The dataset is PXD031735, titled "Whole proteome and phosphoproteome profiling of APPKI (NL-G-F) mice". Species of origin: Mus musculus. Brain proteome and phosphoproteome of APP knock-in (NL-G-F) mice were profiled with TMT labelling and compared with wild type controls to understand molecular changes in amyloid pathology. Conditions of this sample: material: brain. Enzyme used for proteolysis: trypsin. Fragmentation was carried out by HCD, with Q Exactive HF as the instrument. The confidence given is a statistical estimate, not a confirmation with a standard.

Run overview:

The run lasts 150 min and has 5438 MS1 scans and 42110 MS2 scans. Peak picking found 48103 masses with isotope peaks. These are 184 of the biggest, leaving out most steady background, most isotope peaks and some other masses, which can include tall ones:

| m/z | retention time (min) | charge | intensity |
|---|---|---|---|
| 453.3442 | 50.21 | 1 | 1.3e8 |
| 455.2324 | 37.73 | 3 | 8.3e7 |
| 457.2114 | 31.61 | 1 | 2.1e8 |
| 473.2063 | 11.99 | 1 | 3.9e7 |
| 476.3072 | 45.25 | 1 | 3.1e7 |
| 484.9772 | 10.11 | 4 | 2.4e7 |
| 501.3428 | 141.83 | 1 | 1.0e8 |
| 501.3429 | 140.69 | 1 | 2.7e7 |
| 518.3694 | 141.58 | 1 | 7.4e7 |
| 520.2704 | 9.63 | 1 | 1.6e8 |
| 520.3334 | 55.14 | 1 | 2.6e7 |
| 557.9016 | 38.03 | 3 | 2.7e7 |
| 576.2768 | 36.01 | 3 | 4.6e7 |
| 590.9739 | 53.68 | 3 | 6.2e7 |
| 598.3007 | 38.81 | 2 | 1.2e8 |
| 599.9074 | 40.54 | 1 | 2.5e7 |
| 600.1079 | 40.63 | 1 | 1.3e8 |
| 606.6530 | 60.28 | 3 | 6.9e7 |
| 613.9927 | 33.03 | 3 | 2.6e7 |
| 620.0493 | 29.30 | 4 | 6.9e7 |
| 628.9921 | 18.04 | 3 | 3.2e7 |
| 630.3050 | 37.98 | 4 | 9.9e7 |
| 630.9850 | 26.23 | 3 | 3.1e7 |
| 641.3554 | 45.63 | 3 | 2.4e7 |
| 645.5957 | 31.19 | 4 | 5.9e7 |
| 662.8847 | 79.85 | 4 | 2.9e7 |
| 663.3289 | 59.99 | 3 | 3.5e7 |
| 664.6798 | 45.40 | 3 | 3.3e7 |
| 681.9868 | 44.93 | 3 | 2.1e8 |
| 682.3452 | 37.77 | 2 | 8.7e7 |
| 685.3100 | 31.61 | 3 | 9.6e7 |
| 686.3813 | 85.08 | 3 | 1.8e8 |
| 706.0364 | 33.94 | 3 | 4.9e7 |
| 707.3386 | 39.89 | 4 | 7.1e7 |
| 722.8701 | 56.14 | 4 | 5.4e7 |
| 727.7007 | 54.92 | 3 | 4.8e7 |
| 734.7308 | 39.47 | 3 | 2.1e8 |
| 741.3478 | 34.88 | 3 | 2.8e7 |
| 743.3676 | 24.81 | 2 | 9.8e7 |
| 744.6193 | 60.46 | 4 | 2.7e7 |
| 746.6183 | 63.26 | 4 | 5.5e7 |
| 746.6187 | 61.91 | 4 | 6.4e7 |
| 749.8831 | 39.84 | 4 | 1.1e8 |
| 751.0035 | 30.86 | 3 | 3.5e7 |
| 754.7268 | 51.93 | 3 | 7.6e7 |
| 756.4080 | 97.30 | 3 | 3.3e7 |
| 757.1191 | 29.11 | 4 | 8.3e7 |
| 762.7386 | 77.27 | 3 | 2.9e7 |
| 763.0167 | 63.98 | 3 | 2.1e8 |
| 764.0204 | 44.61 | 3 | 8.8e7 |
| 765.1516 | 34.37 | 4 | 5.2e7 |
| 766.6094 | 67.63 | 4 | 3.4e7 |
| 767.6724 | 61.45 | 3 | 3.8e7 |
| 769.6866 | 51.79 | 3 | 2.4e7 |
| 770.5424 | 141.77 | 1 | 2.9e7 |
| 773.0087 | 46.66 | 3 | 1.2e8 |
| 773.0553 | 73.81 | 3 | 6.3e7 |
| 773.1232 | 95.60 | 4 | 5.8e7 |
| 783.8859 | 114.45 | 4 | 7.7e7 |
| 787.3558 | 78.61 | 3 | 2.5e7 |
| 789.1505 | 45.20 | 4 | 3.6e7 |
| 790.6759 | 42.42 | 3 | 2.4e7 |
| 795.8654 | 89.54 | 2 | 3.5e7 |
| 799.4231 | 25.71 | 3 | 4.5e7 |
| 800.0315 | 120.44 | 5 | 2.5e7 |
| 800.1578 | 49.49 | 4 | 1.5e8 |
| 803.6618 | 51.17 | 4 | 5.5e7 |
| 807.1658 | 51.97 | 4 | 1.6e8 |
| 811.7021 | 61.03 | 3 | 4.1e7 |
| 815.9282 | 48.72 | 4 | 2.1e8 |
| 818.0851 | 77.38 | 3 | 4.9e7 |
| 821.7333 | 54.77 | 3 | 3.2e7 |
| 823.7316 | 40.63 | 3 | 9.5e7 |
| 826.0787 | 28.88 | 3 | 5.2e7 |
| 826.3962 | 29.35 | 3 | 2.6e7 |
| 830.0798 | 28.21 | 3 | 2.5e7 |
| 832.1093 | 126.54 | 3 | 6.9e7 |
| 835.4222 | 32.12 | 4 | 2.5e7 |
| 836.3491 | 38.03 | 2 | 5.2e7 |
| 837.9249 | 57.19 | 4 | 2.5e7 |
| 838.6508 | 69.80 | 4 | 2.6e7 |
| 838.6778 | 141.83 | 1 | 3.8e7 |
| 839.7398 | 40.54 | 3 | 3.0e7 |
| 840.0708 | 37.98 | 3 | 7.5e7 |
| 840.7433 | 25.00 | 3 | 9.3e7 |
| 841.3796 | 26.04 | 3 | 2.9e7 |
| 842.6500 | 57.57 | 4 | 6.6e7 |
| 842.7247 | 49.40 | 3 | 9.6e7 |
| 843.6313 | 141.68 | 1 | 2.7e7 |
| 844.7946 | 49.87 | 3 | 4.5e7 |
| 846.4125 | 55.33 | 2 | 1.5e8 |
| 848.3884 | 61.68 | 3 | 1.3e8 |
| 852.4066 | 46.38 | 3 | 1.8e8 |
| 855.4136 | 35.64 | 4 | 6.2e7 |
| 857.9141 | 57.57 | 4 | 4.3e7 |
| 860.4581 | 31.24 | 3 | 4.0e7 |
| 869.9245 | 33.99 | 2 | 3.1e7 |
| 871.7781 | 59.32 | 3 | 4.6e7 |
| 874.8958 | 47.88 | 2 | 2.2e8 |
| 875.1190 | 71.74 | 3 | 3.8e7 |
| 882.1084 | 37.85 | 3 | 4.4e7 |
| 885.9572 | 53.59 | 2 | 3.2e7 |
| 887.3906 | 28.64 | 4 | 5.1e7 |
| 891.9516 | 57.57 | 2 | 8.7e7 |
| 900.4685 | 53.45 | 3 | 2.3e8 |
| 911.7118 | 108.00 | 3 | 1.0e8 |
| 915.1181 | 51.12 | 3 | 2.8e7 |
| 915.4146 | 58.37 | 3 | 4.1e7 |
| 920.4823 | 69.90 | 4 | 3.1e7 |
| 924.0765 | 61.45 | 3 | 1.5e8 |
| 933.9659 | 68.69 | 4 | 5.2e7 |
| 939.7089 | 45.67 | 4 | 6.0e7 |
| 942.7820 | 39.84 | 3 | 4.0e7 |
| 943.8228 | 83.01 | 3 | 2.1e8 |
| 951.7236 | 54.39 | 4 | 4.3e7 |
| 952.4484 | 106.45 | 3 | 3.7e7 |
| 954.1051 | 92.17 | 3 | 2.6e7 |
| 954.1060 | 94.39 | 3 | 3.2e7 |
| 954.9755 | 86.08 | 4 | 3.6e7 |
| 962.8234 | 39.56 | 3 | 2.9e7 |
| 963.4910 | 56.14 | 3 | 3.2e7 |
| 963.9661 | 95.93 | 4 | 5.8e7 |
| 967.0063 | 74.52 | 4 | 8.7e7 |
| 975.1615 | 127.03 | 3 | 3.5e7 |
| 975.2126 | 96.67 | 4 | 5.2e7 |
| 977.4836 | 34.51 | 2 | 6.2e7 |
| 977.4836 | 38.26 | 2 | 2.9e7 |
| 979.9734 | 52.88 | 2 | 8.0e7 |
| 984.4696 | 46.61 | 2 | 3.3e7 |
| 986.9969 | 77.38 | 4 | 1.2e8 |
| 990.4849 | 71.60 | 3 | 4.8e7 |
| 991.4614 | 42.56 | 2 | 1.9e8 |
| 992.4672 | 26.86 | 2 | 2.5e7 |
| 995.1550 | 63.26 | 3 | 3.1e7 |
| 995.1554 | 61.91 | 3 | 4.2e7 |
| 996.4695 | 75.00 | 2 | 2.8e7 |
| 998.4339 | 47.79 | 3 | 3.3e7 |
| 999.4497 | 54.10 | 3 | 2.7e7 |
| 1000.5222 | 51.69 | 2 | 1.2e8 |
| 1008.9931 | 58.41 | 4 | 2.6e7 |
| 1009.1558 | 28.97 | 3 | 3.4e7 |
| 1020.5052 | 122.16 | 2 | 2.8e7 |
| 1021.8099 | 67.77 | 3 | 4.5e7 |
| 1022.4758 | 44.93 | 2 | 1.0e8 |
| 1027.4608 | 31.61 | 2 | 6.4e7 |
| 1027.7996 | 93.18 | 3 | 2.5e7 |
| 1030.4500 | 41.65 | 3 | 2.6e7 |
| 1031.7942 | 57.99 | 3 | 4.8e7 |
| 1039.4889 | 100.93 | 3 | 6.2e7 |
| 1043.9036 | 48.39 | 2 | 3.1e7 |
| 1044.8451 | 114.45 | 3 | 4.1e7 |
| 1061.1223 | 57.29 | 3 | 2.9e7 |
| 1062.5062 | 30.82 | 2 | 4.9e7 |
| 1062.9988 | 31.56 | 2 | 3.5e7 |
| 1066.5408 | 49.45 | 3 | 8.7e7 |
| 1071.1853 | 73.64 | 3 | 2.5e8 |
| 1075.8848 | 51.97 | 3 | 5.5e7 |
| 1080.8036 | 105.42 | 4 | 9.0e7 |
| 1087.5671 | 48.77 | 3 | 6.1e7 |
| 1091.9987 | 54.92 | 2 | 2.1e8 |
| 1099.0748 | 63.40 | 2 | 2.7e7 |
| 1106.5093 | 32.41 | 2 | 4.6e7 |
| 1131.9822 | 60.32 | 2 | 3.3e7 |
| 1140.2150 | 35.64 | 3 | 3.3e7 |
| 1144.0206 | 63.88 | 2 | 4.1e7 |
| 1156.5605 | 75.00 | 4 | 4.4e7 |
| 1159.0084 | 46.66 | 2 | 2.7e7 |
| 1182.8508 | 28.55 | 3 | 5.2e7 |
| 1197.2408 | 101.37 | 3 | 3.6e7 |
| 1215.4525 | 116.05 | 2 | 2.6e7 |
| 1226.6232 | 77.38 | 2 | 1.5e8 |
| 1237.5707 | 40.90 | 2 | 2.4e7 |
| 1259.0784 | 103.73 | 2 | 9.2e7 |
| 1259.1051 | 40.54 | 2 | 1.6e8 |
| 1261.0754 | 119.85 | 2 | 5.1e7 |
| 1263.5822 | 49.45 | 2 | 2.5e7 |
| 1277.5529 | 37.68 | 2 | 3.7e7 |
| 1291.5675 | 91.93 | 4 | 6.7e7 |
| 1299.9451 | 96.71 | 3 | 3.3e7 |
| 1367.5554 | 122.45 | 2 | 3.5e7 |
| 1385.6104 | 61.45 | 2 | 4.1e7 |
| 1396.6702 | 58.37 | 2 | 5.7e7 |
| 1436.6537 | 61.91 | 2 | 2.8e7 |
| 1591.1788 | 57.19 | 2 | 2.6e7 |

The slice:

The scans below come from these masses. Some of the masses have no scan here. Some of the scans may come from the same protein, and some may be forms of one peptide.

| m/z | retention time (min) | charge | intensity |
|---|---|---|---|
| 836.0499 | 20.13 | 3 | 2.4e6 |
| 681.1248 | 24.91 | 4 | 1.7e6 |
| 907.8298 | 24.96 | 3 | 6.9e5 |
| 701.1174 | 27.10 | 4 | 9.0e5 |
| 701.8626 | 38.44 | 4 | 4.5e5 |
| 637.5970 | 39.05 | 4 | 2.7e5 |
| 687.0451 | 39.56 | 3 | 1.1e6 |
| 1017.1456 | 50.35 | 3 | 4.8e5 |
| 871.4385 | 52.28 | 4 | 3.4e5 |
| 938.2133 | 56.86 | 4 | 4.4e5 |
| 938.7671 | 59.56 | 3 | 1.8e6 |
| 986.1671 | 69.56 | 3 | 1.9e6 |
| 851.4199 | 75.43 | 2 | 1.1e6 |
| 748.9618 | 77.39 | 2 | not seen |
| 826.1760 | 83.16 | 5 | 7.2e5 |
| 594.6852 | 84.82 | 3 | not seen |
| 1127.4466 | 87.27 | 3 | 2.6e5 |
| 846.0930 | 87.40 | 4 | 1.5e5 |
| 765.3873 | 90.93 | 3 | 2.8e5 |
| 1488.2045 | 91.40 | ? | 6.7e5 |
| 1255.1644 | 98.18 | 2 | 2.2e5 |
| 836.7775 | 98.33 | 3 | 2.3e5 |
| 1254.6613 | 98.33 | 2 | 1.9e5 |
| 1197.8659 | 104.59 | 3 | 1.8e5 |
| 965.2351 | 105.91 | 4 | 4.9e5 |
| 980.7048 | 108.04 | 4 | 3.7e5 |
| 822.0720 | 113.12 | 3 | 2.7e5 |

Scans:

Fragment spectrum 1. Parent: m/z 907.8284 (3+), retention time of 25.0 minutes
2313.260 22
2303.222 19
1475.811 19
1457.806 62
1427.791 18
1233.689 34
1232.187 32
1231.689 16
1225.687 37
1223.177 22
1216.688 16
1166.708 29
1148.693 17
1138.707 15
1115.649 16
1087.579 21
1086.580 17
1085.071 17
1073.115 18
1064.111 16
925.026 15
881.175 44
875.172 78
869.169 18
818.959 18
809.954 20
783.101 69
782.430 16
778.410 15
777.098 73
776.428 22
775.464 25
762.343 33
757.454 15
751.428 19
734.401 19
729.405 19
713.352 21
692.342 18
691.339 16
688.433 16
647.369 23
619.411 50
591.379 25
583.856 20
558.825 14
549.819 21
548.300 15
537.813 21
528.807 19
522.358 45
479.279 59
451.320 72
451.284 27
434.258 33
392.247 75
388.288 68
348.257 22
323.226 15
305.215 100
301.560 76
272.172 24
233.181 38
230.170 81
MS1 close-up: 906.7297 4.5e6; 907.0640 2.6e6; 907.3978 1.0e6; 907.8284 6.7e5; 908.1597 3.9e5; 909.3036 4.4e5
Identified fragments:
y1 +K[+304.2071]	451.320
y2 +A	522.358
b1 +[+304.2071]-S	392.247
b2 +S	479.279
b4 +PA	647.369
b5 +S	734.401
b6 +K[+304.2071]	1166.708
b6++	583.856
b13++	925.026
y3-H3PO4	591.379
y5-H3PO4	775.464
y8-H3PO4	1115.649
y9-H3PO4	1216.688
y12-H3PO4	1457.806
y12-H3PO4++	729.405
y16-H3PO4++	1073.115
b6-H2O	1148.693
a2	451.284
a6	1138.707
parent-H3PO4+++	875.172
int(PASK[+304.2071])	688.433
tag ion	305.215
Proposed sequence: [+304.2071]-SSPASK[+304.2071]PGSTPSRPSS[+79.9663]AK[+304.2071]
Probability: 0.95

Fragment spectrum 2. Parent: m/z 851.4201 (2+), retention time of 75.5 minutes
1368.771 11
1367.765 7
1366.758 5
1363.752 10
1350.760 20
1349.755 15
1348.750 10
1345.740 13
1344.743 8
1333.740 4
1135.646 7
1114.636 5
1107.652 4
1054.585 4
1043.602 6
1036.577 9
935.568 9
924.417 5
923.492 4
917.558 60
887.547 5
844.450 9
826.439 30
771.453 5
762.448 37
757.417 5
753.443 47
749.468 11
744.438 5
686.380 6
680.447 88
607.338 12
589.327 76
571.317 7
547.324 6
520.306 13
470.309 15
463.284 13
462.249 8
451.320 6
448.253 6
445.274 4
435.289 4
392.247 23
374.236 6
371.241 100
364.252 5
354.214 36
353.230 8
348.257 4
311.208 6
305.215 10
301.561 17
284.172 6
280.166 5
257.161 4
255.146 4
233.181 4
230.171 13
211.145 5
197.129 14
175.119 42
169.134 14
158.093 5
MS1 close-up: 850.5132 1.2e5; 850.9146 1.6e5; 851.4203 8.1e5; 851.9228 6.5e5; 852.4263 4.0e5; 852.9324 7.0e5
Identified fragments:
y1 +R	175.119
y3 +PV	371.241
y4 +V	470.309
y6 +PL	680.447
b1 +[+304.2071]-S	392.247
b2 +A	463.284
b3 +G	520.306
y1-NH3	158.093
y2-NH3	257.161
y3-H2O	353.230
y3-NH3	354.214
y7-H3PO4	749.468
y9-H3PO4	917.558
b2-H2O	445.274
b4-H3PO4	589.327
b5-H3PO4	686.380
b6-H3PO4	757.417
b7-H3PO4	924.417
a1	364.252
a2	435.289
int(VP-CO)	169.134
int(VP)	197.129
int(PL)	211.145
tag ion	305.215
Proposed sequence: [+304.2071]-SAGS[+79.9663]PAS[+79.9663]PLVPVR
Probability: 0.99

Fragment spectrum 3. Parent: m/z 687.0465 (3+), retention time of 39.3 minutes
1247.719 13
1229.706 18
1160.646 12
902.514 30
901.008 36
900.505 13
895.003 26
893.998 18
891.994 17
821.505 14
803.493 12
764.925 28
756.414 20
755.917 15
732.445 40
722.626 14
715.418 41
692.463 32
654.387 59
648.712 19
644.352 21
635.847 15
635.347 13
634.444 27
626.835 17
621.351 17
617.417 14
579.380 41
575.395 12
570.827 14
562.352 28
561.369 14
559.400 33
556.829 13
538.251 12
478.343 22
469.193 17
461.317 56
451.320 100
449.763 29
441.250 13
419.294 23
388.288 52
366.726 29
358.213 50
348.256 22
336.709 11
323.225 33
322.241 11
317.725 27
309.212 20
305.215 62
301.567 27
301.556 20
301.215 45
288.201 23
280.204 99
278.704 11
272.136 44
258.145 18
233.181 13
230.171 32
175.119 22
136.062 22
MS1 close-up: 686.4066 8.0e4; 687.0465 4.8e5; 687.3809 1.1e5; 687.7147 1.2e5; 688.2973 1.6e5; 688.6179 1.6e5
Identified fragments:
y1 +K[+304.2071]	451.320
y2 +Q	579.380
y3 +I	692.463
y4 +E	821.505
b1 +[+304.2071]-R	461.317
b2 +R	617.417
b2++	309.212
b3 +D	732.445
b3++	366.726
y2-H2O	561.369
y2-NH3	562.352
y4-H2O	803.493
y8-H3PO4	1229.706
b3-NH3	715.418
b3-NH3++	358.213
b5-H3PO4++	449.763
b7-H3PO4++	570.827
b8-H3PO4++	635.347
b10-H3PO4++	755.917
parent-H3PO4+++	654.387
tag ion	305.215
b8-H3PO4++ iso1	635.847
b10-H3PO4++ iso1	756.414
Proposed sequence: [+304.2071]-RRDPS[+79.9663]LEEIQK[+304.2071]
Probability: 0.99

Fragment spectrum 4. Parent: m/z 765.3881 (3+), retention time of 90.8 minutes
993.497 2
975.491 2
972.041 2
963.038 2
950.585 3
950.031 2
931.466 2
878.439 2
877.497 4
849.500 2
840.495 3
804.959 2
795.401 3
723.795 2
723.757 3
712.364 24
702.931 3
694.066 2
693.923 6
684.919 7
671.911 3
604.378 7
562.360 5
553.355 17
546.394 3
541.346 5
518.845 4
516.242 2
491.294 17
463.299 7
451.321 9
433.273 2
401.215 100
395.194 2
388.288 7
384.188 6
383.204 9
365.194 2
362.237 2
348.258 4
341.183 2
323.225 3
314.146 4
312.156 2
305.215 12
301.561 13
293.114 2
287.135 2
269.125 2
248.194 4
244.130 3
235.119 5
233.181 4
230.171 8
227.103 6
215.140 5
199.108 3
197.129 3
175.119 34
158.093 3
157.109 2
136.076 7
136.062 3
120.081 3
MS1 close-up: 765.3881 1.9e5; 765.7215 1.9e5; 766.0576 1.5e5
Identified fragments:
y1 +R	175.119
y3 +PE	401.215
y4 +D	516.242
y6 +PV	712.364
b1 +[+304.2071]-W	491.294
b2 +L	604.378
b3++ +K[+304.2071]	518.845
y1-H2O	157.109
y1-NH3	158.093
y2-NH3	287.135
y3-H2O	383.204
y3-NH3	384.188
y7-H3PO4	795.401
y9-H3PO4	993.497
b4-H3PO4++	553.355
a1	463.299
int(PV)	197.129
int(PT)	199.108
int(PE)	227.103
int(PVD)	312.156
int(LK[+304.2071])	546.394
tag ion	305.215
Proposed sequence: [+304.2071]-WLK[+304.2071]S[+79.9663]PTT[+79.9663]PVDPER
Probability: 0.90
Competing matches: [+304.2071]-WLK[+304.2071]S[+79.9663]PT[+79.9663]TPVDPER - 0.05
These differ only in where the modification sits.

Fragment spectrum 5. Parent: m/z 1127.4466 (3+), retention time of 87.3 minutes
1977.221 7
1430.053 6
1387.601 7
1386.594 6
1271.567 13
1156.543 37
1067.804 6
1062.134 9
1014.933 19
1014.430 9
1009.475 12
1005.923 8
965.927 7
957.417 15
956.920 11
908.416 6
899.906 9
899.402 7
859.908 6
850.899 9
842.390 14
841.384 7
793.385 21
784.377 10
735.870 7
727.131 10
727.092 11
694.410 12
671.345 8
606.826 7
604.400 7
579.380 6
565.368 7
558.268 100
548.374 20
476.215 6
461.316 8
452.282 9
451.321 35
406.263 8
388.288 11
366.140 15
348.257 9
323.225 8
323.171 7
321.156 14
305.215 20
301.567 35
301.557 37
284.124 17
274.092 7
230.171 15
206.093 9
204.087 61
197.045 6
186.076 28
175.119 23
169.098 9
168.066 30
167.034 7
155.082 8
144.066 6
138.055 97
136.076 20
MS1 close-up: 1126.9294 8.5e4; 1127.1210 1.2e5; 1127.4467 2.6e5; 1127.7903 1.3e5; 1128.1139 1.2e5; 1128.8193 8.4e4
Identified fragments:
y1 +R	175.119
y4 +GYY	558.268
y7 +PAD	841.384
y9 +PA	1009.475
y10 +F	1156.543
y11 +D	1271.567
y12 +D	1386.594
b1 +[+304.2071]-R	461.316
y2-NH3	321.156
int(PAD)	284.124
Imm-Y	136.076
tag ion	305.215
y7 iso1	842.390
y12 iso1	1387.601
Proposed sequence: [+304.2071]-RS[+79.9663]YS[+79.9663]RFEEEDDDDDFPAPADGYYR at M+1
Probability: 0.45
Competing matches: [+304.2071]-RSY[+79.9663]S[+79.9663]RFEEEDDDDDFPAPADGYYR at M+1 - 0.25; [+304.2071]-RS[+79.9663]Y[+79.9663]SRFEEEDDDDDFPAPADGYYR at M+1 - 0.20
These differ only in where the modification sits.

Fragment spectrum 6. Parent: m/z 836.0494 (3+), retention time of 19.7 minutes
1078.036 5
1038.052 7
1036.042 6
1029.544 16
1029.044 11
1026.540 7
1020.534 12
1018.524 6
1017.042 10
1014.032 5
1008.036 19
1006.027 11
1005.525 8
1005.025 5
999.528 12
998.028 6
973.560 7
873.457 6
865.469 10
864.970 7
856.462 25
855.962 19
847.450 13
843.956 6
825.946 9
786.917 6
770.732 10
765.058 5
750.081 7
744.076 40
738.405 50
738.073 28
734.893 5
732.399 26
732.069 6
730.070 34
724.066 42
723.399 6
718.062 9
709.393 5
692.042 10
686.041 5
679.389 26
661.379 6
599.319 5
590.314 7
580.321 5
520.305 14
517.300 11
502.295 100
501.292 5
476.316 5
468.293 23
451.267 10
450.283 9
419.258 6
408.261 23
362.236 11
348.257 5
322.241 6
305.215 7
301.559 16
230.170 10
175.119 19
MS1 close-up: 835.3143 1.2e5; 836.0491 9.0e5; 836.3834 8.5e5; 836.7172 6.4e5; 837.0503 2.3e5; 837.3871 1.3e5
Identified fragments:
y1 +R	175.119
y4 +PPV	468.293
y6 +PN	679.389
y9++ +PTR	517.300
b1 +[+304.2071]-G	362.236
b2 +G	419.258
y4-H2O	450.283
y4-NH3	451.267
y11-H3PO4++	580.321
b3-H3PO4	502.295
tag ion	305.215
Proposed sequence: [+304.2071]-GGT[+79.9663]PAGS[+79.9663]TRGS[+79.9663]PTRPNPPVR
Probability: 0.40
Competing matches: [+304.2071]-GGT[+79.9663]PAGST[+79.9663]RGS[+79.9663]PTRPNPPVR - 0.25; [+304.2071]-GGTPAGS[+79.9663]T[+79.9663]RGS[+79.9663]PTRPNPPVR - 0.20; anything else - 0.15
These differ only in where the modification sits.

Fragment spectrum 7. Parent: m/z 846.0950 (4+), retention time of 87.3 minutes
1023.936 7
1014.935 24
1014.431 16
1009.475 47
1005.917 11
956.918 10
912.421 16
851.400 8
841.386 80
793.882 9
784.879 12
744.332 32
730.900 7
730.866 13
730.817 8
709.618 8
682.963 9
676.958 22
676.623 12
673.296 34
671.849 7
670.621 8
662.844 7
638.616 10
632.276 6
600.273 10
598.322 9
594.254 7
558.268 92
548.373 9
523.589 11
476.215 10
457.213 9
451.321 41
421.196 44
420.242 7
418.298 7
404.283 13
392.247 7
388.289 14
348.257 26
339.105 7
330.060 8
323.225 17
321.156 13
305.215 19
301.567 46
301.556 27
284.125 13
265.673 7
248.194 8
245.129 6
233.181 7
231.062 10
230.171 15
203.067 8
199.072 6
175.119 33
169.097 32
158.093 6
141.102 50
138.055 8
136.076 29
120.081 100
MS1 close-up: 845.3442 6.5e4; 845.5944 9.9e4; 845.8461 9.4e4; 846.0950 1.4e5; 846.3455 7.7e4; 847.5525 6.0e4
Identified fragments:
y1 +R	175.119
y4 +GYY	558.268
y5 +D	673.296
y6 +A	744.332
y7 +P	841.386
y7++	421.196
y8 +A	912.421
y9 +P	1009.475
y1-NH3	158.093
y2-NH3	321.156
b2-H3PO4++	265.673
int(PA-CO)	141.102
int(PA)	169.097
int(DD-CO)	203.067
int(DD)	231.062
int(FP)	245.129
int(PAD)	284.125
Imm-F	120.081
Imm-Y	136.076
tag ion	305.215
Proposed sequence: [+304.2071]-RS[+79.9663]YS[+79.9663]RFEEEDDDDDFPAPADGYYR at M+2
Probability: 0.50
Competing matches: [+304.2071]-RS[+79.9663]Y[+79.9663]SRFEEEDDDDDFPAPADGYYR at M+2 - 0.30; [+304.2071]-RSY[+79.9663]S[+79.9663]RFEEEDDDDDFPAPADGYYR at M+2 - 0.10
These differ only in where the modification sits.

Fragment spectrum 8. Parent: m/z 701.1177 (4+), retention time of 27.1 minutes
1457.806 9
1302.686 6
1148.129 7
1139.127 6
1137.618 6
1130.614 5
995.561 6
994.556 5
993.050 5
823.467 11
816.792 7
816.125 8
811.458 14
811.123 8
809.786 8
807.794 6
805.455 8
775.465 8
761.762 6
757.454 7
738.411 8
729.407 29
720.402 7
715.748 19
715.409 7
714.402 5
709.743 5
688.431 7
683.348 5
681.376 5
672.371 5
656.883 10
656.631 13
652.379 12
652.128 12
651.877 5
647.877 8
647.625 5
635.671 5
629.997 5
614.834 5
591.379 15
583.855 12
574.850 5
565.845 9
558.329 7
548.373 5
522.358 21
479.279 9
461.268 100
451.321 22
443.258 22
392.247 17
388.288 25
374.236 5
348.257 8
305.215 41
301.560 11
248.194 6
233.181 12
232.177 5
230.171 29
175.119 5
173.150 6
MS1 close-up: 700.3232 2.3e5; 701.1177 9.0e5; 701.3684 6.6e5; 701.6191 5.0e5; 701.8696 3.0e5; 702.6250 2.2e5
Relative to scan 1, the neutral mass is about 79.98 Da heavier. Recurring here: that scan's b1, b2, y1 and y2.
Identified fragments:
y1 +K[+304.2071]	451.321
y2 +A	522.358
y13++	994.556
b1 +[+304.2071]-S	392.247
b2 +S	479.279
b7++	672.371
y3-H3PO4	591.379
y5-H3PO4	775.465
y12-H3PO4	1457.806
y12-H3PO4++	729.407
b2-H2O	461.268
b6-H3PO4++	574.850
b6-H2O++	614.834
tag ion	305.215
Proposed sequence: [+304.2071]-SSPAS[+79.9663]K[+304.2071]PGSTPSRPSS[+79.9663]AK[+304.2071]
Probability: 0.70
Competing matches: [+304.2071]-SS[+79.9663]PASK[+304.2071]PGSTPSRPSS[+79.9663]AK[+304.2071] - 0.10; [+304.2071]-SSPAS[+79.9663]K[+304.2071]PGSTPSRPS[+79.9663]SAK[+304.2071] - 0.05
These differ only in where the modification sits.

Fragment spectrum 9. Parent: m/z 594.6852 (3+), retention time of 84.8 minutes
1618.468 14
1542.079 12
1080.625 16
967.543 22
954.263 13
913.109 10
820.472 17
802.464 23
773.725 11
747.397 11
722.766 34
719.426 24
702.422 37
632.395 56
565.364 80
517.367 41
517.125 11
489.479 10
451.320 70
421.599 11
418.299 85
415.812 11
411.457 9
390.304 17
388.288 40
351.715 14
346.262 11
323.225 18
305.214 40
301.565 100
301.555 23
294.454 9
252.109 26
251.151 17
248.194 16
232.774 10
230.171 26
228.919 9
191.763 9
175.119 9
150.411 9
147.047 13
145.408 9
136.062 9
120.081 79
Identified fragments:
y1 +K[+304.2071]	451.320
y2 +N	565.364
y3 +H	702.422
y3++	351.715
b1 +[+304.2071]-L	418.299
b2 +V	517.367
b3 +N[+0.9840]	632.395
b4 +S	719.426
b5 +T	820.472
b6 +F	967.543
b7 +L	1080.625
b5-H2O	802.464
a1	390.304
int(LH)	251.151
int(HN)	252.109
Imm-F	120.081
tag ion	305.214
Proposed sequence: [+304.2071]-LVN[+0.9840]STFLHNK[+304.2071]
Probability: 0.99

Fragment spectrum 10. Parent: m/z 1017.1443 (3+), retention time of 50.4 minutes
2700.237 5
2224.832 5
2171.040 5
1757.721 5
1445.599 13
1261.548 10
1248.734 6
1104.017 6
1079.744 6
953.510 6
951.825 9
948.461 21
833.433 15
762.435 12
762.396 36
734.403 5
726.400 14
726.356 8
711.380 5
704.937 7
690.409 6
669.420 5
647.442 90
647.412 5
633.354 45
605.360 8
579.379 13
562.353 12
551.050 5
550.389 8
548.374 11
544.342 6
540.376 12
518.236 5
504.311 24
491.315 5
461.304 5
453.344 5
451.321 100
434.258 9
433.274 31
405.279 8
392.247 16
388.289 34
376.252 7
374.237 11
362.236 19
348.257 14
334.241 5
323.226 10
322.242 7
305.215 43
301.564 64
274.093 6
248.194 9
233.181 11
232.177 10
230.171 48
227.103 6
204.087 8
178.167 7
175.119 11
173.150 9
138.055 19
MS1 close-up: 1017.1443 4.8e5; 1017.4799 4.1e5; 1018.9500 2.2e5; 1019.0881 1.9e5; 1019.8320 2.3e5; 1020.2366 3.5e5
Identified fragments:
y1 +K[+304.2071]	451.321
y2 +V	550.389
y3 +P	647.442
y4 +K[+304.2071]	1079.744
y4++	540.376
y6++ +EE	669.420
y7++ +A	704.937
b1 +[+304.2071]-G	362.236
b2 +A	433.274
b3 +A	504.311
b4 +E	633.354
b5 +E	762.396
b6 +A	833.433
b7 +D	948.461
b10-H3PO4	1261.548
a1	334.241
a2	405.279
a4	605.360
a5	734.403
int(EK[+304.2071]-H2O)	544.342
int(EK[+304.2071])	562.353
int(AEEK[+304.2071])	762.435
tag ion	305.215
Proposed sequence: [+304.2071]-GAAEEADS[+79.9663]EDS[+79.9663]DAEEK[+304.2071]PVK[+304.2071]
Probability: 0.99

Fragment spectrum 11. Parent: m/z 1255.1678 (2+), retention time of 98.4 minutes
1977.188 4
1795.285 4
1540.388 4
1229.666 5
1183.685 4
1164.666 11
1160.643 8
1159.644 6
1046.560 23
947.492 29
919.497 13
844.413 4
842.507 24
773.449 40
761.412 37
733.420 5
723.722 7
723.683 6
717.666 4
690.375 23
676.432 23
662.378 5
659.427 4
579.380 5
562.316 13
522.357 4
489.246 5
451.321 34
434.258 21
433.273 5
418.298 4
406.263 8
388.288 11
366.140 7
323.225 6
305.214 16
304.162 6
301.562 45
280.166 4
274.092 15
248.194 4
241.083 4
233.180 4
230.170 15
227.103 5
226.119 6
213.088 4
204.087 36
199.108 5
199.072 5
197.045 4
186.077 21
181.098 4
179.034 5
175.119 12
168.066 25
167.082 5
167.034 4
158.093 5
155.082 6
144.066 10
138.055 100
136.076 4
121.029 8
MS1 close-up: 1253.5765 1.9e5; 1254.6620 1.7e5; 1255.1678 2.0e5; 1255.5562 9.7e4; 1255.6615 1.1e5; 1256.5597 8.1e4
Identified fragments:
y1 +K[+304.2071]	451.321
y2 +Q	579.380
y3 +P	676.432
b1 +[+304.2071]-E	434.258
b2 +Q	562.316
b3 +Q	690.375
b4 +A	761.412
b5 +W	947.492
b6 +V	1046.560
b7 +I	1159.644
y5-H3PO4	842.507
y8-H3PO4	1164.666
a1	406.263
a3	662.378
a4	733.420
a5	919.497
tag ion	305.214
b7 iso1	1160.643
Proposed sequence: [+304.2071]-EQQAWVISPPQPS[+79.9663]PQK[+304.2071] at M+1
Probability: 0.95

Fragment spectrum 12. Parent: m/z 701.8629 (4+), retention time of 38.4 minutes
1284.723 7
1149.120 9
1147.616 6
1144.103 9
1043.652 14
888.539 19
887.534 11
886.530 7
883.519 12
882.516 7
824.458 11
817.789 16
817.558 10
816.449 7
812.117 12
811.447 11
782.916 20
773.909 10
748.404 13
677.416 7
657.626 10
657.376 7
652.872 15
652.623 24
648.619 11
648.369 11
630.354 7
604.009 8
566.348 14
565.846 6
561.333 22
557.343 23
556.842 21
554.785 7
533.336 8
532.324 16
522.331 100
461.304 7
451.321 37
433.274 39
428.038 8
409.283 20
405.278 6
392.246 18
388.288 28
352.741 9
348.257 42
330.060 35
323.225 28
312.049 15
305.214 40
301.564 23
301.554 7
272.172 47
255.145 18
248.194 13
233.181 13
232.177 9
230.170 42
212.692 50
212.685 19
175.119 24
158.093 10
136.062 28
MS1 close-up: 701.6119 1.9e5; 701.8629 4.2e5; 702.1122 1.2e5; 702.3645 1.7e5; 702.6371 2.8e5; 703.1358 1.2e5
Identified fragments:
y1 +R	175.119
y2 +P	272.172
y3++ +K[+304.2071]	352.741
y4 +L	817.558
y4++	409.283
y6 +PE	1043.652
y6++	522.331
b1 +[+304.2071]-Q	433.274
b2 +Q	561.333
b3 +S	648.369
y1-NH3	158.093
y2-NH3	255.145
y7-H3PO4++	556.842
y9-H3PO4	1284.723
b3-H2O	630.354
b9-H3PO4++	748.404
a1	405.278
a2	533.336
tag ion	305.214
y7-H3PO4++ iso1	557.343
Proposed sequence: [+304.2071]-QQSSS[+79.9663]SK[+304.2071]GDS[+79.9663]PELK[+304.2071]PR at M+1
Probability: 0.35
Competing matches: [+304.2071]-QQSS[+79.9663]SSK[+304.2071]GDS[+79.9663]PELK[+304.2071]PR at M+1 - 0.35; [+304.2071]-QQSSSS[+79.9663]K[+304.2071]GDS[+79.9663]PELK[+304.2071]PR at M+1 - 0.15; [+304.2071]-QQS[+79.9663]SSSK[+304.2071]GDS[+79.9663]PELK[+304.2071]PR at M+1 - 0.10
These differ only in where the modification sits.

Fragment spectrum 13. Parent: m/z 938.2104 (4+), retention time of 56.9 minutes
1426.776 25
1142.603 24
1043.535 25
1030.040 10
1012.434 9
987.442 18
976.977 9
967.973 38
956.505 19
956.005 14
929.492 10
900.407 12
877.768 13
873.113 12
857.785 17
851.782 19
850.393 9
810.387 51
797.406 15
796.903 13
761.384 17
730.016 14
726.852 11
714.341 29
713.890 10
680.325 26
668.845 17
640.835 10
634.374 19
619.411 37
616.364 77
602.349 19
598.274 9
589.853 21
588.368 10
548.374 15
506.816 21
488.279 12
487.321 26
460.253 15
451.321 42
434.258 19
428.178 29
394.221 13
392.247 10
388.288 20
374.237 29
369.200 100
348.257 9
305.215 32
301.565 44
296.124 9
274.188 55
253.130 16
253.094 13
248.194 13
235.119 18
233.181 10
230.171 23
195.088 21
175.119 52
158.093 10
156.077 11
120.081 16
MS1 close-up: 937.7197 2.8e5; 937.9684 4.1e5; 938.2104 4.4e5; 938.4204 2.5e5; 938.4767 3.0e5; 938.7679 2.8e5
Identified fragments:
y1 +R	175.119
y3 +GH	369.200
y8	810.387
y11 +PSK[+304.2071]	1426.776
y11++	713.890
y16++	956.005
b3 +[+304.2071]-S[+79.9663]LE	714.341
y1-NH3	158.093
b2-H3PO4	487.321
b3-H3PO4	616.364
b6-H3PO4	929.492
b7-H3PO4	1043.535
b8-H3PO4	1142.603
b10-H3PO4++	668.845
b13-H3PO4++	761.384
b14-H3PO4++	796.903
int(PSEN)	428.178
Imm-F	120.081
tag ion	305.215
b14-H3PO4++ iso1	797.406
y16++ iso1	956.505
Proposed sequence: [+304.2071]-S[+79.9663]LEPSENVHGAGGAFPASQTPSK[+304.2071]PASADGHR at M+2
Probability: 0.85
Competing matches: anything else - 0.15

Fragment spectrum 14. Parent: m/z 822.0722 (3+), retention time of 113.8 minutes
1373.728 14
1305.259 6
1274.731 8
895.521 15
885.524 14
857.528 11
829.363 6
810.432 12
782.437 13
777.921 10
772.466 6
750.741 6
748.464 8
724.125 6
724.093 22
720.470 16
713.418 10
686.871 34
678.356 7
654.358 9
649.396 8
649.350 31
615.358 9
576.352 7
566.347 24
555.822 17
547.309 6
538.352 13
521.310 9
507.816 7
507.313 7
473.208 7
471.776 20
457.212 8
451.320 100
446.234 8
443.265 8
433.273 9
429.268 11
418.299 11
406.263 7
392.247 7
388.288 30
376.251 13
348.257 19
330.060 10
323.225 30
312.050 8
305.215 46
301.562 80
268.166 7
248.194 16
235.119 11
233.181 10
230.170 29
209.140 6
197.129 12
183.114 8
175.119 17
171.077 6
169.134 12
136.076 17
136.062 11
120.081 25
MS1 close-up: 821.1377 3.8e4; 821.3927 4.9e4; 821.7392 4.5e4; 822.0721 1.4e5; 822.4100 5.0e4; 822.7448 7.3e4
Identified fragments:
y1 +K[+304.2071]	451.320
y2 +D	566.347
y3 +F	713.418
b3 +[+304.2071]-RTS	649.396
b4 +V	748.464
b5 +H	885.524
b5++	443.265
b6++ +G	471.776
b7++ +V	521.310
y4-H3PO4	782.437
y5-H3PO4	895.521
b8-H3PO4++	555.822
b10-H3PO4++	686.871
a4	720.470
a5	857.528
Imm-F	120.081
tag ion	305.215
Proposed sequence: [+304.2071]-RTSVHGVS[+79.9663]FDIS[+79.9663]FDK[+304.2071] at M+1
Probability: 0.99

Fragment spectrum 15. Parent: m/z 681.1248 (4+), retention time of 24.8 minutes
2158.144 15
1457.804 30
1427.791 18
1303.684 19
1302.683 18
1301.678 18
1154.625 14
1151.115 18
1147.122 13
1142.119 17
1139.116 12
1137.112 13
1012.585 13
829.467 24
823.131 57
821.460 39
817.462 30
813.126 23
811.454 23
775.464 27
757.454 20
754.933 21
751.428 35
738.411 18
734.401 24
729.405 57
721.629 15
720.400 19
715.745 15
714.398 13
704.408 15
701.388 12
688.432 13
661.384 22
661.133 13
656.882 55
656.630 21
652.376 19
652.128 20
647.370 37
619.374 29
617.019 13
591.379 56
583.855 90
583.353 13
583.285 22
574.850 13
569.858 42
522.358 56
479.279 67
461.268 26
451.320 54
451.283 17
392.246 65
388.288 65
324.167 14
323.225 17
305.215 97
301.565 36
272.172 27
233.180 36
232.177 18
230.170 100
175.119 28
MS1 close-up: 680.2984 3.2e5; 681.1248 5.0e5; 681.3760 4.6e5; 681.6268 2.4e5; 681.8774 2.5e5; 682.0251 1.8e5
Same neutral mass as scan 1, at another charge and at about the same time. The peaks in common include scan 1's b1, b2, b4, b5, b6++, y1 and y2.
Identified fragments:
y1 +K[+304.2071]	451.320
y2 +A	522.358
b1 +[+304.2071]-S	392.246
b2 +S	479.279
b4 +PA	647.370
b5 +S	734.401
b6++ +K[+304.2071]	583.855
b9++ +PGS	704.408
b10++ +T	754.933
b13+++ +PSR	617.019
y3-H3PO4	591.379
y5-H3PO4	775.464
y12-H3PO4	1457.804
y12-H3PO4++	729.405
b2-H2O	461.268
b6-H2O++	574.850
b8-NH3++	652.376
a2	451.283
a4	619.374
parent-H3PO4++++	656.630
int(PASK[+304.2071])	688.432
tag ion	305.215
parent-H3PO4++++ iso1	656.882
Proposed sequence: [+304.2071]-SSPASK[+304.2071]PGSTPSRPSS[+79.9663]AK[+304.2071]
Probability: 0.90
Competing matches: [+304.2071]-SSPASK[+304.2071]PGSTPSRPS[+79.9663]SAK[+304.2071] - 0.05
These differ only in where the modification sits.

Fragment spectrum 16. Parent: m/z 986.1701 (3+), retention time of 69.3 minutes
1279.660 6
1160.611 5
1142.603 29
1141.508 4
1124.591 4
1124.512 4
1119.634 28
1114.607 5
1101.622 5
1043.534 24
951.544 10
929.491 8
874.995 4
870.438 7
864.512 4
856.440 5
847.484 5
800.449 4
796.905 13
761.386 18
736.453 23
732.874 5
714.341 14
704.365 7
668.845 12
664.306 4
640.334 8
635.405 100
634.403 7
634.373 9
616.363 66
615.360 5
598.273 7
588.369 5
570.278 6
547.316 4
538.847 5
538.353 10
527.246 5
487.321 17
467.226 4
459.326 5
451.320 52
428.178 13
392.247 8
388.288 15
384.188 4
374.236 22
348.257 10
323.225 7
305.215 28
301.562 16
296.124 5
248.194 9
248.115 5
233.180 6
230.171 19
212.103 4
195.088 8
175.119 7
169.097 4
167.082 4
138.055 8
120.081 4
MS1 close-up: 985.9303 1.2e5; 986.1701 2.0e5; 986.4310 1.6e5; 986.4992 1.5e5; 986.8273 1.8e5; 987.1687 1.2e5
Identified fragments:
y1 +K[+304.2071]	451.320
y2 +S	538.353
y3 +P	635.405
y4 +T	736.453
y5 +Q	864.512
y6 +S	951.544
y8 +PA	1119.634
b3 +[+304.2071]-S[+79.9663]LE	714.341
b7	1141.508
y5-NH3	847.484
y8-H2O	1101.622
b2-H3PO4	487.321
b3-H3PO4	616.363
b5-H3PO4	800.449
b6-H3PO4	929.491
b7-H3PO4	1043.534
b8-H3PO4	1142.603
b9-H3PO4	1279.660
b9-H3PO4++	640.334
b10-H3PO4++	668.845
b11-H3PO4++	704.365
b12-H3PO4++	732.874
b13-H3PO4++	761.386
b14-H3PO4++	796.905
b15-H3PO4++	870.438
int(PA)	169.097
int(HG)	195.088
int(PASQ)	384.188
int(PSEN)	428.178
int(PSENV)	527.246
int(PSENVH)	664.306
Imm-F	120.081
tag ion	305.215
Proposed sequence: [+304.2071]-S[+79.9663]LEPSENVHGAGGAFPASQTPSK[+304.2071]
Probability: 0.90

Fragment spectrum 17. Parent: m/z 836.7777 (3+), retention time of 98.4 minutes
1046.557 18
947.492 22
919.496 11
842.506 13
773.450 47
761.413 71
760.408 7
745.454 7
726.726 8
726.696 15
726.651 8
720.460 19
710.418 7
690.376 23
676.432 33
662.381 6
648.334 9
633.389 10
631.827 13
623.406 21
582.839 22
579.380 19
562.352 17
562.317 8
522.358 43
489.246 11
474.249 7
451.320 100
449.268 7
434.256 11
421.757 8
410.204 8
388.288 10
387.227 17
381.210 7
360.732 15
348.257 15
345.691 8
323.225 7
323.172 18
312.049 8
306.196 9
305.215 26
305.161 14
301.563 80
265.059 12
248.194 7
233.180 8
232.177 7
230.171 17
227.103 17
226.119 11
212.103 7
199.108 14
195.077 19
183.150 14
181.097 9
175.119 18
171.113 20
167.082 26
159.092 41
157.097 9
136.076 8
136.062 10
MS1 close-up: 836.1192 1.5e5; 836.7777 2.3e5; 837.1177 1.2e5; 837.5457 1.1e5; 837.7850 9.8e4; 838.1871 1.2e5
Identified fragments:
y1 +K[+304.2071]	451.320
y2 +Q	579.380
y3 +P	676.432
y8++	631.827
b1 +[+304.2071]-E	434.256
b2 +Q	562.317
b3 +Q	690.376
b4 +A	761.413
b5 +W	947.492
b6 +V	1046.557
y2-NH3	562.352
y4-H3PO4	745.454
y5-H3PO4	842.506
y5-H3PO4++	421.757
y8-H3PO4++	582.839
a3	662.381
a5	919.496
int(PPQ)	323.172
int(SPPQ)	410.204
Imm-W	159.092
tag ion	305.215
Proposed sequence: [+304.2071]-EQQAWVISPPQPS[+79.9663]PQK[+304.2071]
Probability: 0.99

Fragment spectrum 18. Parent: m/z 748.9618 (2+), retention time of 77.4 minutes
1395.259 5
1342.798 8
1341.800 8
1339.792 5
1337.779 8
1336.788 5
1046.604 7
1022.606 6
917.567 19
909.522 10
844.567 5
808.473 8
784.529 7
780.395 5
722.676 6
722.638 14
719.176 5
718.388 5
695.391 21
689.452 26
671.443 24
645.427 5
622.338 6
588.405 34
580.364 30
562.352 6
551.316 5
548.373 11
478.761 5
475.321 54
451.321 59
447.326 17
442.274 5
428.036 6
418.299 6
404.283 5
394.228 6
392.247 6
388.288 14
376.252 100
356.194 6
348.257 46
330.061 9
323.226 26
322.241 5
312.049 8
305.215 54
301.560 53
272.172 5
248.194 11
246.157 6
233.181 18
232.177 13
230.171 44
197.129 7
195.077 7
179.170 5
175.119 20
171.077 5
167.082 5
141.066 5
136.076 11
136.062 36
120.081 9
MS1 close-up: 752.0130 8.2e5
Identified fragments:
y1 +K[+304.2071]	451.321
y2 +E	580.364
y3 +D	695.391
y4 +I	808.473
y5 +T	909.522
y6 +L	1022.606
b1 +[+304.2071]-A	376.252
b2 +V	475.321
b3 +L	588.405
b4 +T	689.452
b6 +ID	917.567
b7 +E	1046.604
y2-H2O	562.352
b4-H2O	671.443
b5-H2O	784.529
a1	348.257
a2	447.326
tag ion	305.215
Proposed sequence: [+304.2071]-AVLTIDEK[+304.2071]
Probability: 0.99

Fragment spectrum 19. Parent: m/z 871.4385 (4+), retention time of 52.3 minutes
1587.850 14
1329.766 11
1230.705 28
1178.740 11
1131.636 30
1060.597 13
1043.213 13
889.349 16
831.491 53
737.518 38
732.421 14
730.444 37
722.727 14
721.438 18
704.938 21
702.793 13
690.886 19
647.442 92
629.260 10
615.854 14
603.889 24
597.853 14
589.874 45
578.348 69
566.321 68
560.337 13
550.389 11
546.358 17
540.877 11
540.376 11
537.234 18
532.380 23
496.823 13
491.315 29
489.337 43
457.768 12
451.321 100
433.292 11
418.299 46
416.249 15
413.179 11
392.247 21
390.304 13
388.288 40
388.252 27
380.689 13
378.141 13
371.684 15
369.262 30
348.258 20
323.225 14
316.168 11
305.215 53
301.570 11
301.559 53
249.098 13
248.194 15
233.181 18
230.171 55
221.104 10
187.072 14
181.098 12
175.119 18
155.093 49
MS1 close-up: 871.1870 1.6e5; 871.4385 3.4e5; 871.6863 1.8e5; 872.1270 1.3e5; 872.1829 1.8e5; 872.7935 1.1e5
Identified fragments:
y1 +K[+304.2071]	451.321
y2 +V	550.389
y3 +P	647.442
y4++ +K[+304.2071]	540.376
y7++ +AEE	704.938
b1 +[+304.2071]-K[+304.2071]	737.518
b1++	369.262
b3++ +GA	433.292
b6++ +AEE	597.853
b8++ +AD	690.886
y2-H2O	532.380
tag ion	305.215
y4++ iso1	540.877
Proposed sequence: [+304.2071]-K[+304.2071]GAAEEADS[+79.9663]EDS[+79.9663]DAEEK[+304.2071]PVK[+304.2071] at M+1
Probability: 0.90

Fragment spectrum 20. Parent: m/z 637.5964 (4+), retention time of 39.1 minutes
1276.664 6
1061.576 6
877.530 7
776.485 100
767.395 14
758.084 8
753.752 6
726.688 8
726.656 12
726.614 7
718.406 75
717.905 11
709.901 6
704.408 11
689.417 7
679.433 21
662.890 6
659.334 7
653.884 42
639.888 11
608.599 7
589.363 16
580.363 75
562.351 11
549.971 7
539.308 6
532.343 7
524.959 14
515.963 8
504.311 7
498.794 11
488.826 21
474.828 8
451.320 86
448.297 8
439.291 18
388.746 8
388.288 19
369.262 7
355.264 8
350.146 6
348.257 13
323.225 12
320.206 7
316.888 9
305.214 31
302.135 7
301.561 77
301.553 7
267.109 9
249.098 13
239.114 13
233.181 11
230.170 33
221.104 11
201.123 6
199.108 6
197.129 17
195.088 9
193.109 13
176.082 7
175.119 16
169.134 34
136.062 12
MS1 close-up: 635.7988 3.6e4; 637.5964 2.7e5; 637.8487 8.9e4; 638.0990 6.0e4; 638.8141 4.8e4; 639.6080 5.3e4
Identified fragments:
y1 +K[+304.2071]	451.320
y2 +E	580.363
y3 +V	679.433
y4 +P	776.485
y4++	388.746
y5 +T	877.530
b1++ +[+304.2071]-K[+304.2071]	369.262
b8++	767.395
y2-H2O	562.351
y6-H2O++	498.794
b3-H3PO4++	439.291
b4-H3PO4++	488.826
b5-H3PO4++	532.343
b6-H3PO4++	589.363
b7-H3PO4++	653.884
b8-H3PO4++	718.406
int(PV-CO)	169.134
int(PV)	197.129
int(TP)	199.108
int(HT-H2O)	221.104
int(HT)	239.114
int(EH-H2O)	249.098
int(EH)	267.109
tag ion	305.214
Proposed sequence: [+304.2071]-K[+304.2071]AS[+79.9663]VSNEEHTPVEK[+304.2071]
Probability: 0.95

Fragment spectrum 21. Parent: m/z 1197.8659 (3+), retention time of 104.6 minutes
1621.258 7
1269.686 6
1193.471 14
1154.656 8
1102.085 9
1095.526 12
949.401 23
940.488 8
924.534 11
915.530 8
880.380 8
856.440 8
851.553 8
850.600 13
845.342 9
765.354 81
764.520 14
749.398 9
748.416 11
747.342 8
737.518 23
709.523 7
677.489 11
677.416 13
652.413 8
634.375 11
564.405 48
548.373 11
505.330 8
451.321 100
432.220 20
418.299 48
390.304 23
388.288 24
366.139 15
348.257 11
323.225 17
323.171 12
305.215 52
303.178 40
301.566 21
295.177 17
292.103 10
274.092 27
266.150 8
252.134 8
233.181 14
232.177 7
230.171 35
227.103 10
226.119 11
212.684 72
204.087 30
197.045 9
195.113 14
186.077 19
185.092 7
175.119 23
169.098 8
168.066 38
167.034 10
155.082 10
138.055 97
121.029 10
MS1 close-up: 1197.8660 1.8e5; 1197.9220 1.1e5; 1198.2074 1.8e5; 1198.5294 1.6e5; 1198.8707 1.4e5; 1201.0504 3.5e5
Identified fragments:
y1 +R	175.119
y2 +Q	303.178
y3 +E	432.220
y6 +FGE	765.354
y7 +D	880.380
b1 +[+304.2071]-K[+304.2071]	737.518
b2 +L	850.600
b6++	652.413
y6-H2O	747.342
y8-H3PO4	949.401
y10-H3PO4	1193.471
b10-H3PO4++	915.530
b13-H3PO4++	1102.085
a1	709.523
tag ion	305.215
Proposed sequence: [+304.2071]-K[+304.2071]LPELNWRS[+79.9663]DEEDEDS[+79.9663]DFGEEQR
Probability: 0.99

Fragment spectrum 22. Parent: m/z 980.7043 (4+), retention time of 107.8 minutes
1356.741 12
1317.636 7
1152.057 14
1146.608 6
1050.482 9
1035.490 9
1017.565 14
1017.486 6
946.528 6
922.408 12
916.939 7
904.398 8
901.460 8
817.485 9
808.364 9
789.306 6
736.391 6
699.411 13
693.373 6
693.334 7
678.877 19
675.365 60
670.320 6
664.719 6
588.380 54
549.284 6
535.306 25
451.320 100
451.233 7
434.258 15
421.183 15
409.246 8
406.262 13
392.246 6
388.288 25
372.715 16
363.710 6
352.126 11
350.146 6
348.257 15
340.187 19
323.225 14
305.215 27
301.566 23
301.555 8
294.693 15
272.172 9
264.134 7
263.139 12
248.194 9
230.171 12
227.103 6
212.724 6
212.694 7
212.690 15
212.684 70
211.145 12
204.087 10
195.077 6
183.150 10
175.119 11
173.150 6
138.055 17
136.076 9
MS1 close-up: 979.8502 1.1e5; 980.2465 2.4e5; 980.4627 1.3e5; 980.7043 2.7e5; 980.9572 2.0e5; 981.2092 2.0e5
Identified fragments:
y1 +K[+304.2071]	451.320
y2 +H	588.380
y2++	294.693
y4 +TQ	817.485
y4++	409.246
y5 +E	946.528
y6 +A	1017.565
y7 +E	1146.608
y9 +PL	1356.741
y9++	678.877
y10++ +D	736.391
b1 +[+304.2071]-T	406.262
b2 +E	535.306
y3-NH3	699.411
b4-H3PO4	675.365
b6-H3PO4	901.460
int(PLE)	340.187
tag ion	305.215
Proposed sequence: [+304.2071]-TEAS[+79.9663]PESM[+15.9949]LS[+79.9663]PSHGSNLIEDPLEAETQHK[+304.2071] at M+1
Probability: 0.45
Competing matches: [+304.2071]-TEAS[+79.9663]PES[+79.9663]M[+15.9949]LSPSHGSNLIEDPLEAETQHK[+304.2071] at M+1 - 0.15; [+304.2071]-TEAS[+79.9663]PESM[+15.9949]LSPS[+79.9663]HGSNLIEDPLEAETQHK[+304.2071] at M+1 - 0.10; [+304.2071]-TEAS[+79.9663]PESM[+15.9949]LSPSHGS[+79.9663]NLIEDPLEAETQHK[+304.2071] at M+1 - 0.05; anything else - 0.25
These differ only in where the modification sits.

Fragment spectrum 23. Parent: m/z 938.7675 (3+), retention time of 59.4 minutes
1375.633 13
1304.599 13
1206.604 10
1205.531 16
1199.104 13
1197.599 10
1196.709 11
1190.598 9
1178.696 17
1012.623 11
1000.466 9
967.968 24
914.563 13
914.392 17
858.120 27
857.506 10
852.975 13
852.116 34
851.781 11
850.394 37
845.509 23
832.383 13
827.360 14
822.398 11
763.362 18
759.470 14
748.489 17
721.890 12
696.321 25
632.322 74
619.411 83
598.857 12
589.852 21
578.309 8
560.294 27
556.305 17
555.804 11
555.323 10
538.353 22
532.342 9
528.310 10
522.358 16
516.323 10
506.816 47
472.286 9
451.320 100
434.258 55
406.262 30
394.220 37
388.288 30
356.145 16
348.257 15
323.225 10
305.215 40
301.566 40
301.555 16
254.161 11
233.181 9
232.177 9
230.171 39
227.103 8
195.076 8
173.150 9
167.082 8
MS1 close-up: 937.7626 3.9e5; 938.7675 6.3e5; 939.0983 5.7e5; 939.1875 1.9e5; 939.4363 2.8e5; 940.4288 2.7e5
Identified fragments:
y1 +K[+304.2071]	451.320
y2 +A	522.358
y3 +P	619.411
y7++	555.804
b1 +[+304.2071]-E	434.258
b3 +M[+15.9949]D	696.321
b4 +M	827.360
y5-H3PO4	759.470
y7-H3PO4	1012.623
y7-H3PO4++	506.816
y9-H3PO4	1196.709
y9-H3PO4++	598.857
b3-CH4SO	632.322
b4-CH4SO	763.362
a1	406.262
int(PEE)	356.145
tag ion	305.215
y7++ iso1	556.305
Proposed sequence: [+304.2071]-EM[+15.9949]DMS[+79.9663]PEEVAPSPRAS[+79.9663]PAK[+304.2071] at M+1
Probability: 0.85
Competing matches: [+304.2071]-EM[+15.9949]DMSPEEVAPS[+79.9663]PRAS[+79.9663]PAK[+304.2071] at M+1 - 0.15
These differ only in where the modification sits.

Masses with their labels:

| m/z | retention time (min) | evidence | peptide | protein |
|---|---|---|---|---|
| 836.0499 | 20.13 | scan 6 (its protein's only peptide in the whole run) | [+304.2071]-GGT[+79.9663]PAGS[+79.9663]TRGS[+79.9663]PTRPNPPVR (only a guess) | Dpysl3, if the peptide is right (rests on one peptide) |
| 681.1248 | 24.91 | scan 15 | [+304.2071]-SSPASK[+304.2071]PGSTPSRPSS[+79.9663]AK[+304.2071] (site uncertain) | Mapre2 |
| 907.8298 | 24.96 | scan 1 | [+304.2071]-SSPASK[+304.2071]PGSTPSRPSS[+79.9663]AK[+304.2071] | Mapre2 |
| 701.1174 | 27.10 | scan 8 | [+304.2071]-SSPAS[+79.9663]K[+304.2071]PGSTPSRPSS[+79.9663]AK[+304.2071] (site uncertain) | Mapre2 |
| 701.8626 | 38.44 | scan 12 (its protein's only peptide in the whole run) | [+304.2071]-QQSSS[+79.9663]SK[+304.2071]GDS[+79.9663]PELK[+304.2071]PR at M+1 (site uncertain) | Dab2ip (rests on one peptide) |
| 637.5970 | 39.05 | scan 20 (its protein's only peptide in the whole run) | [+304.2071]-K[+304.2071]AS[+79.9663]VSNEEHTPVEK[+304.2071] | Chn2 (rests on one peptide) |
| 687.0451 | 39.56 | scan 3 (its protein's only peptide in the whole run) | [+304.2071]-RRDPS[+79.9663]LEEIQK[+304.2071] | Stmn4 (rests on one peptide) |
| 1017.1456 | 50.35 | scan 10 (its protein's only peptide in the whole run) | [+304.2071]-GAAEEADS[+79.9663]EDS[+79.9663]DAEEK[+304.2071]PVK[+304.2071] | Tfip11 (rests on one peptide) |
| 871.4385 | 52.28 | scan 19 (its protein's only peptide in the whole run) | [+304.2071]-K[+304.2071]GAAEEADS[+79.9663]EDS[+79.9663]DAEEK[+304.2071]PVK[+304.2071] at M+1 | Tfip11 (rests on one peptide) |
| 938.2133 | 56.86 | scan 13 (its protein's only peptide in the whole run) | [+304.2071]-S[+79.9663]LEPSENVHGAGGAFPASQTPSK[+304.2071]PASADGHR at M+2 | Src (rests on one peptide) |
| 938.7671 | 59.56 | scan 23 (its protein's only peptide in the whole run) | [+304.2071]-EM[+15.9949]DMS[+79.9663]PEEVAPSPRAS[+79.9663]PAK[+304.2071] at M+1 (site uncertain) | Trim32 (rests on one peptide) |
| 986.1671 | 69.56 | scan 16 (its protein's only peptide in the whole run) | [+304.2071]-S[+79.9663]LEPSENVHGAGGAFPASQTPSK[+304.2071] | Src (rests on one peptide) |
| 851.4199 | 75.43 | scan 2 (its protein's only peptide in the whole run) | [+304.2071]-SAGS[+79.9663]PAS[+79.9663]PLVPVR | Hcn3 (rests on one peptide) |
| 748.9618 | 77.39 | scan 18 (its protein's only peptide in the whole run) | [+304.2071]-AVLTIDEK[+304.2071] | Serpina1f (rests on one peptide) |
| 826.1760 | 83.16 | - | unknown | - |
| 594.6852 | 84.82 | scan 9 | [+304.2071]-LVN[+0.9840]STFLHNK[+304.2071] | Sv2a |
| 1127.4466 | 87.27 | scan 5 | [+304.2071]-RS[+79.9663]YS[+79.9663]RFEEEDDDDDFPAPADGYYR at M+1 (site uncertain) | Sv2a |
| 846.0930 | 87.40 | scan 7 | [+304.2071]-RS[+79.9663]YS[+79.9663]RFEEEDDDDDFPAPADGYYR at M+2 (site uncertain) | Sv2a |
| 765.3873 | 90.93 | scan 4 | [+304.2071]-WLK[+304.2071]S[+79.9663]PTT[+79.9663]PVDPER (site uncertain) | Camsap2 |
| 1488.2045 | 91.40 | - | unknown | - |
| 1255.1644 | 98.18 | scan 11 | [+304.2071]-EQQAWVISPPQPS[+79.9663]PQK[+304.2071] at M+1 | Camsap2 |
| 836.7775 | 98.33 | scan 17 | [+304.2071]-EQQAWVISPPQPS[+79.9663]PQK[+304.2071] | Camsap2 |
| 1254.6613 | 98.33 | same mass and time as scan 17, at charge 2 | [+304.2071]-EQQAWVISPPQPS[+79.9663]PQK[+304.2071] | Camsap2 |
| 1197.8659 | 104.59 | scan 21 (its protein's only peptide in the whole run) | [+304.2071]-K[+304.2071]LPELNWRS[+79.9663]DEEDEDS[+79.9663]DFGEEQR | Gpam (rests on one peptide) |
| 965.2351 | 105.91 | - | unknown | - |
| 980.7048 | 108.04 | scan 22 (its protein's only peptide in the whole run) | [+304.2071]-TEAS[+79.9663]PESM[+15.9949]LS[+79.9663]PSHGSNLIEDPLEAETQHK[+304.2071] at M+1 (only a guess) | Brd8, if the peptide is right (rests on one peptide) |
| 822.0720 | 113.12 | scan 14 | [+304.2071]-RTSVHGVS[+79.9663]FDIS[+79.9663]FDK[+304.2071] at M+1 | Camsap2 |

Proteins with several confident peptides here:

- Scans 4, 11, 14 and 17: 3 peptides of Calmodulin-regulated spectrin-associated protein 2 (Camsap2, Q8C1B1). These scans cover residues 407-421, 833-845 and 898-913 of its 1461 residues.
- Scans 5, 7 and 9: 2 peptides of Synaptic vesicle glycoprotein 2A (Sv2a, Q9JIS5). These scans cover residues 44-67 and 571-580 of its 742 residues.
- Scans 10 and 19: 2 peptides of Tuftelin-interacting protein 11 (Tfip11, Q9ERA6). These scans cover residues 88-107 of its 838 residues.
- Scans 13 and 16: 2 peptides of Proto-oncogene tyrosine-protein kinase Src (Src, P05480). These scans cover residues 17-47 of its 535 residues.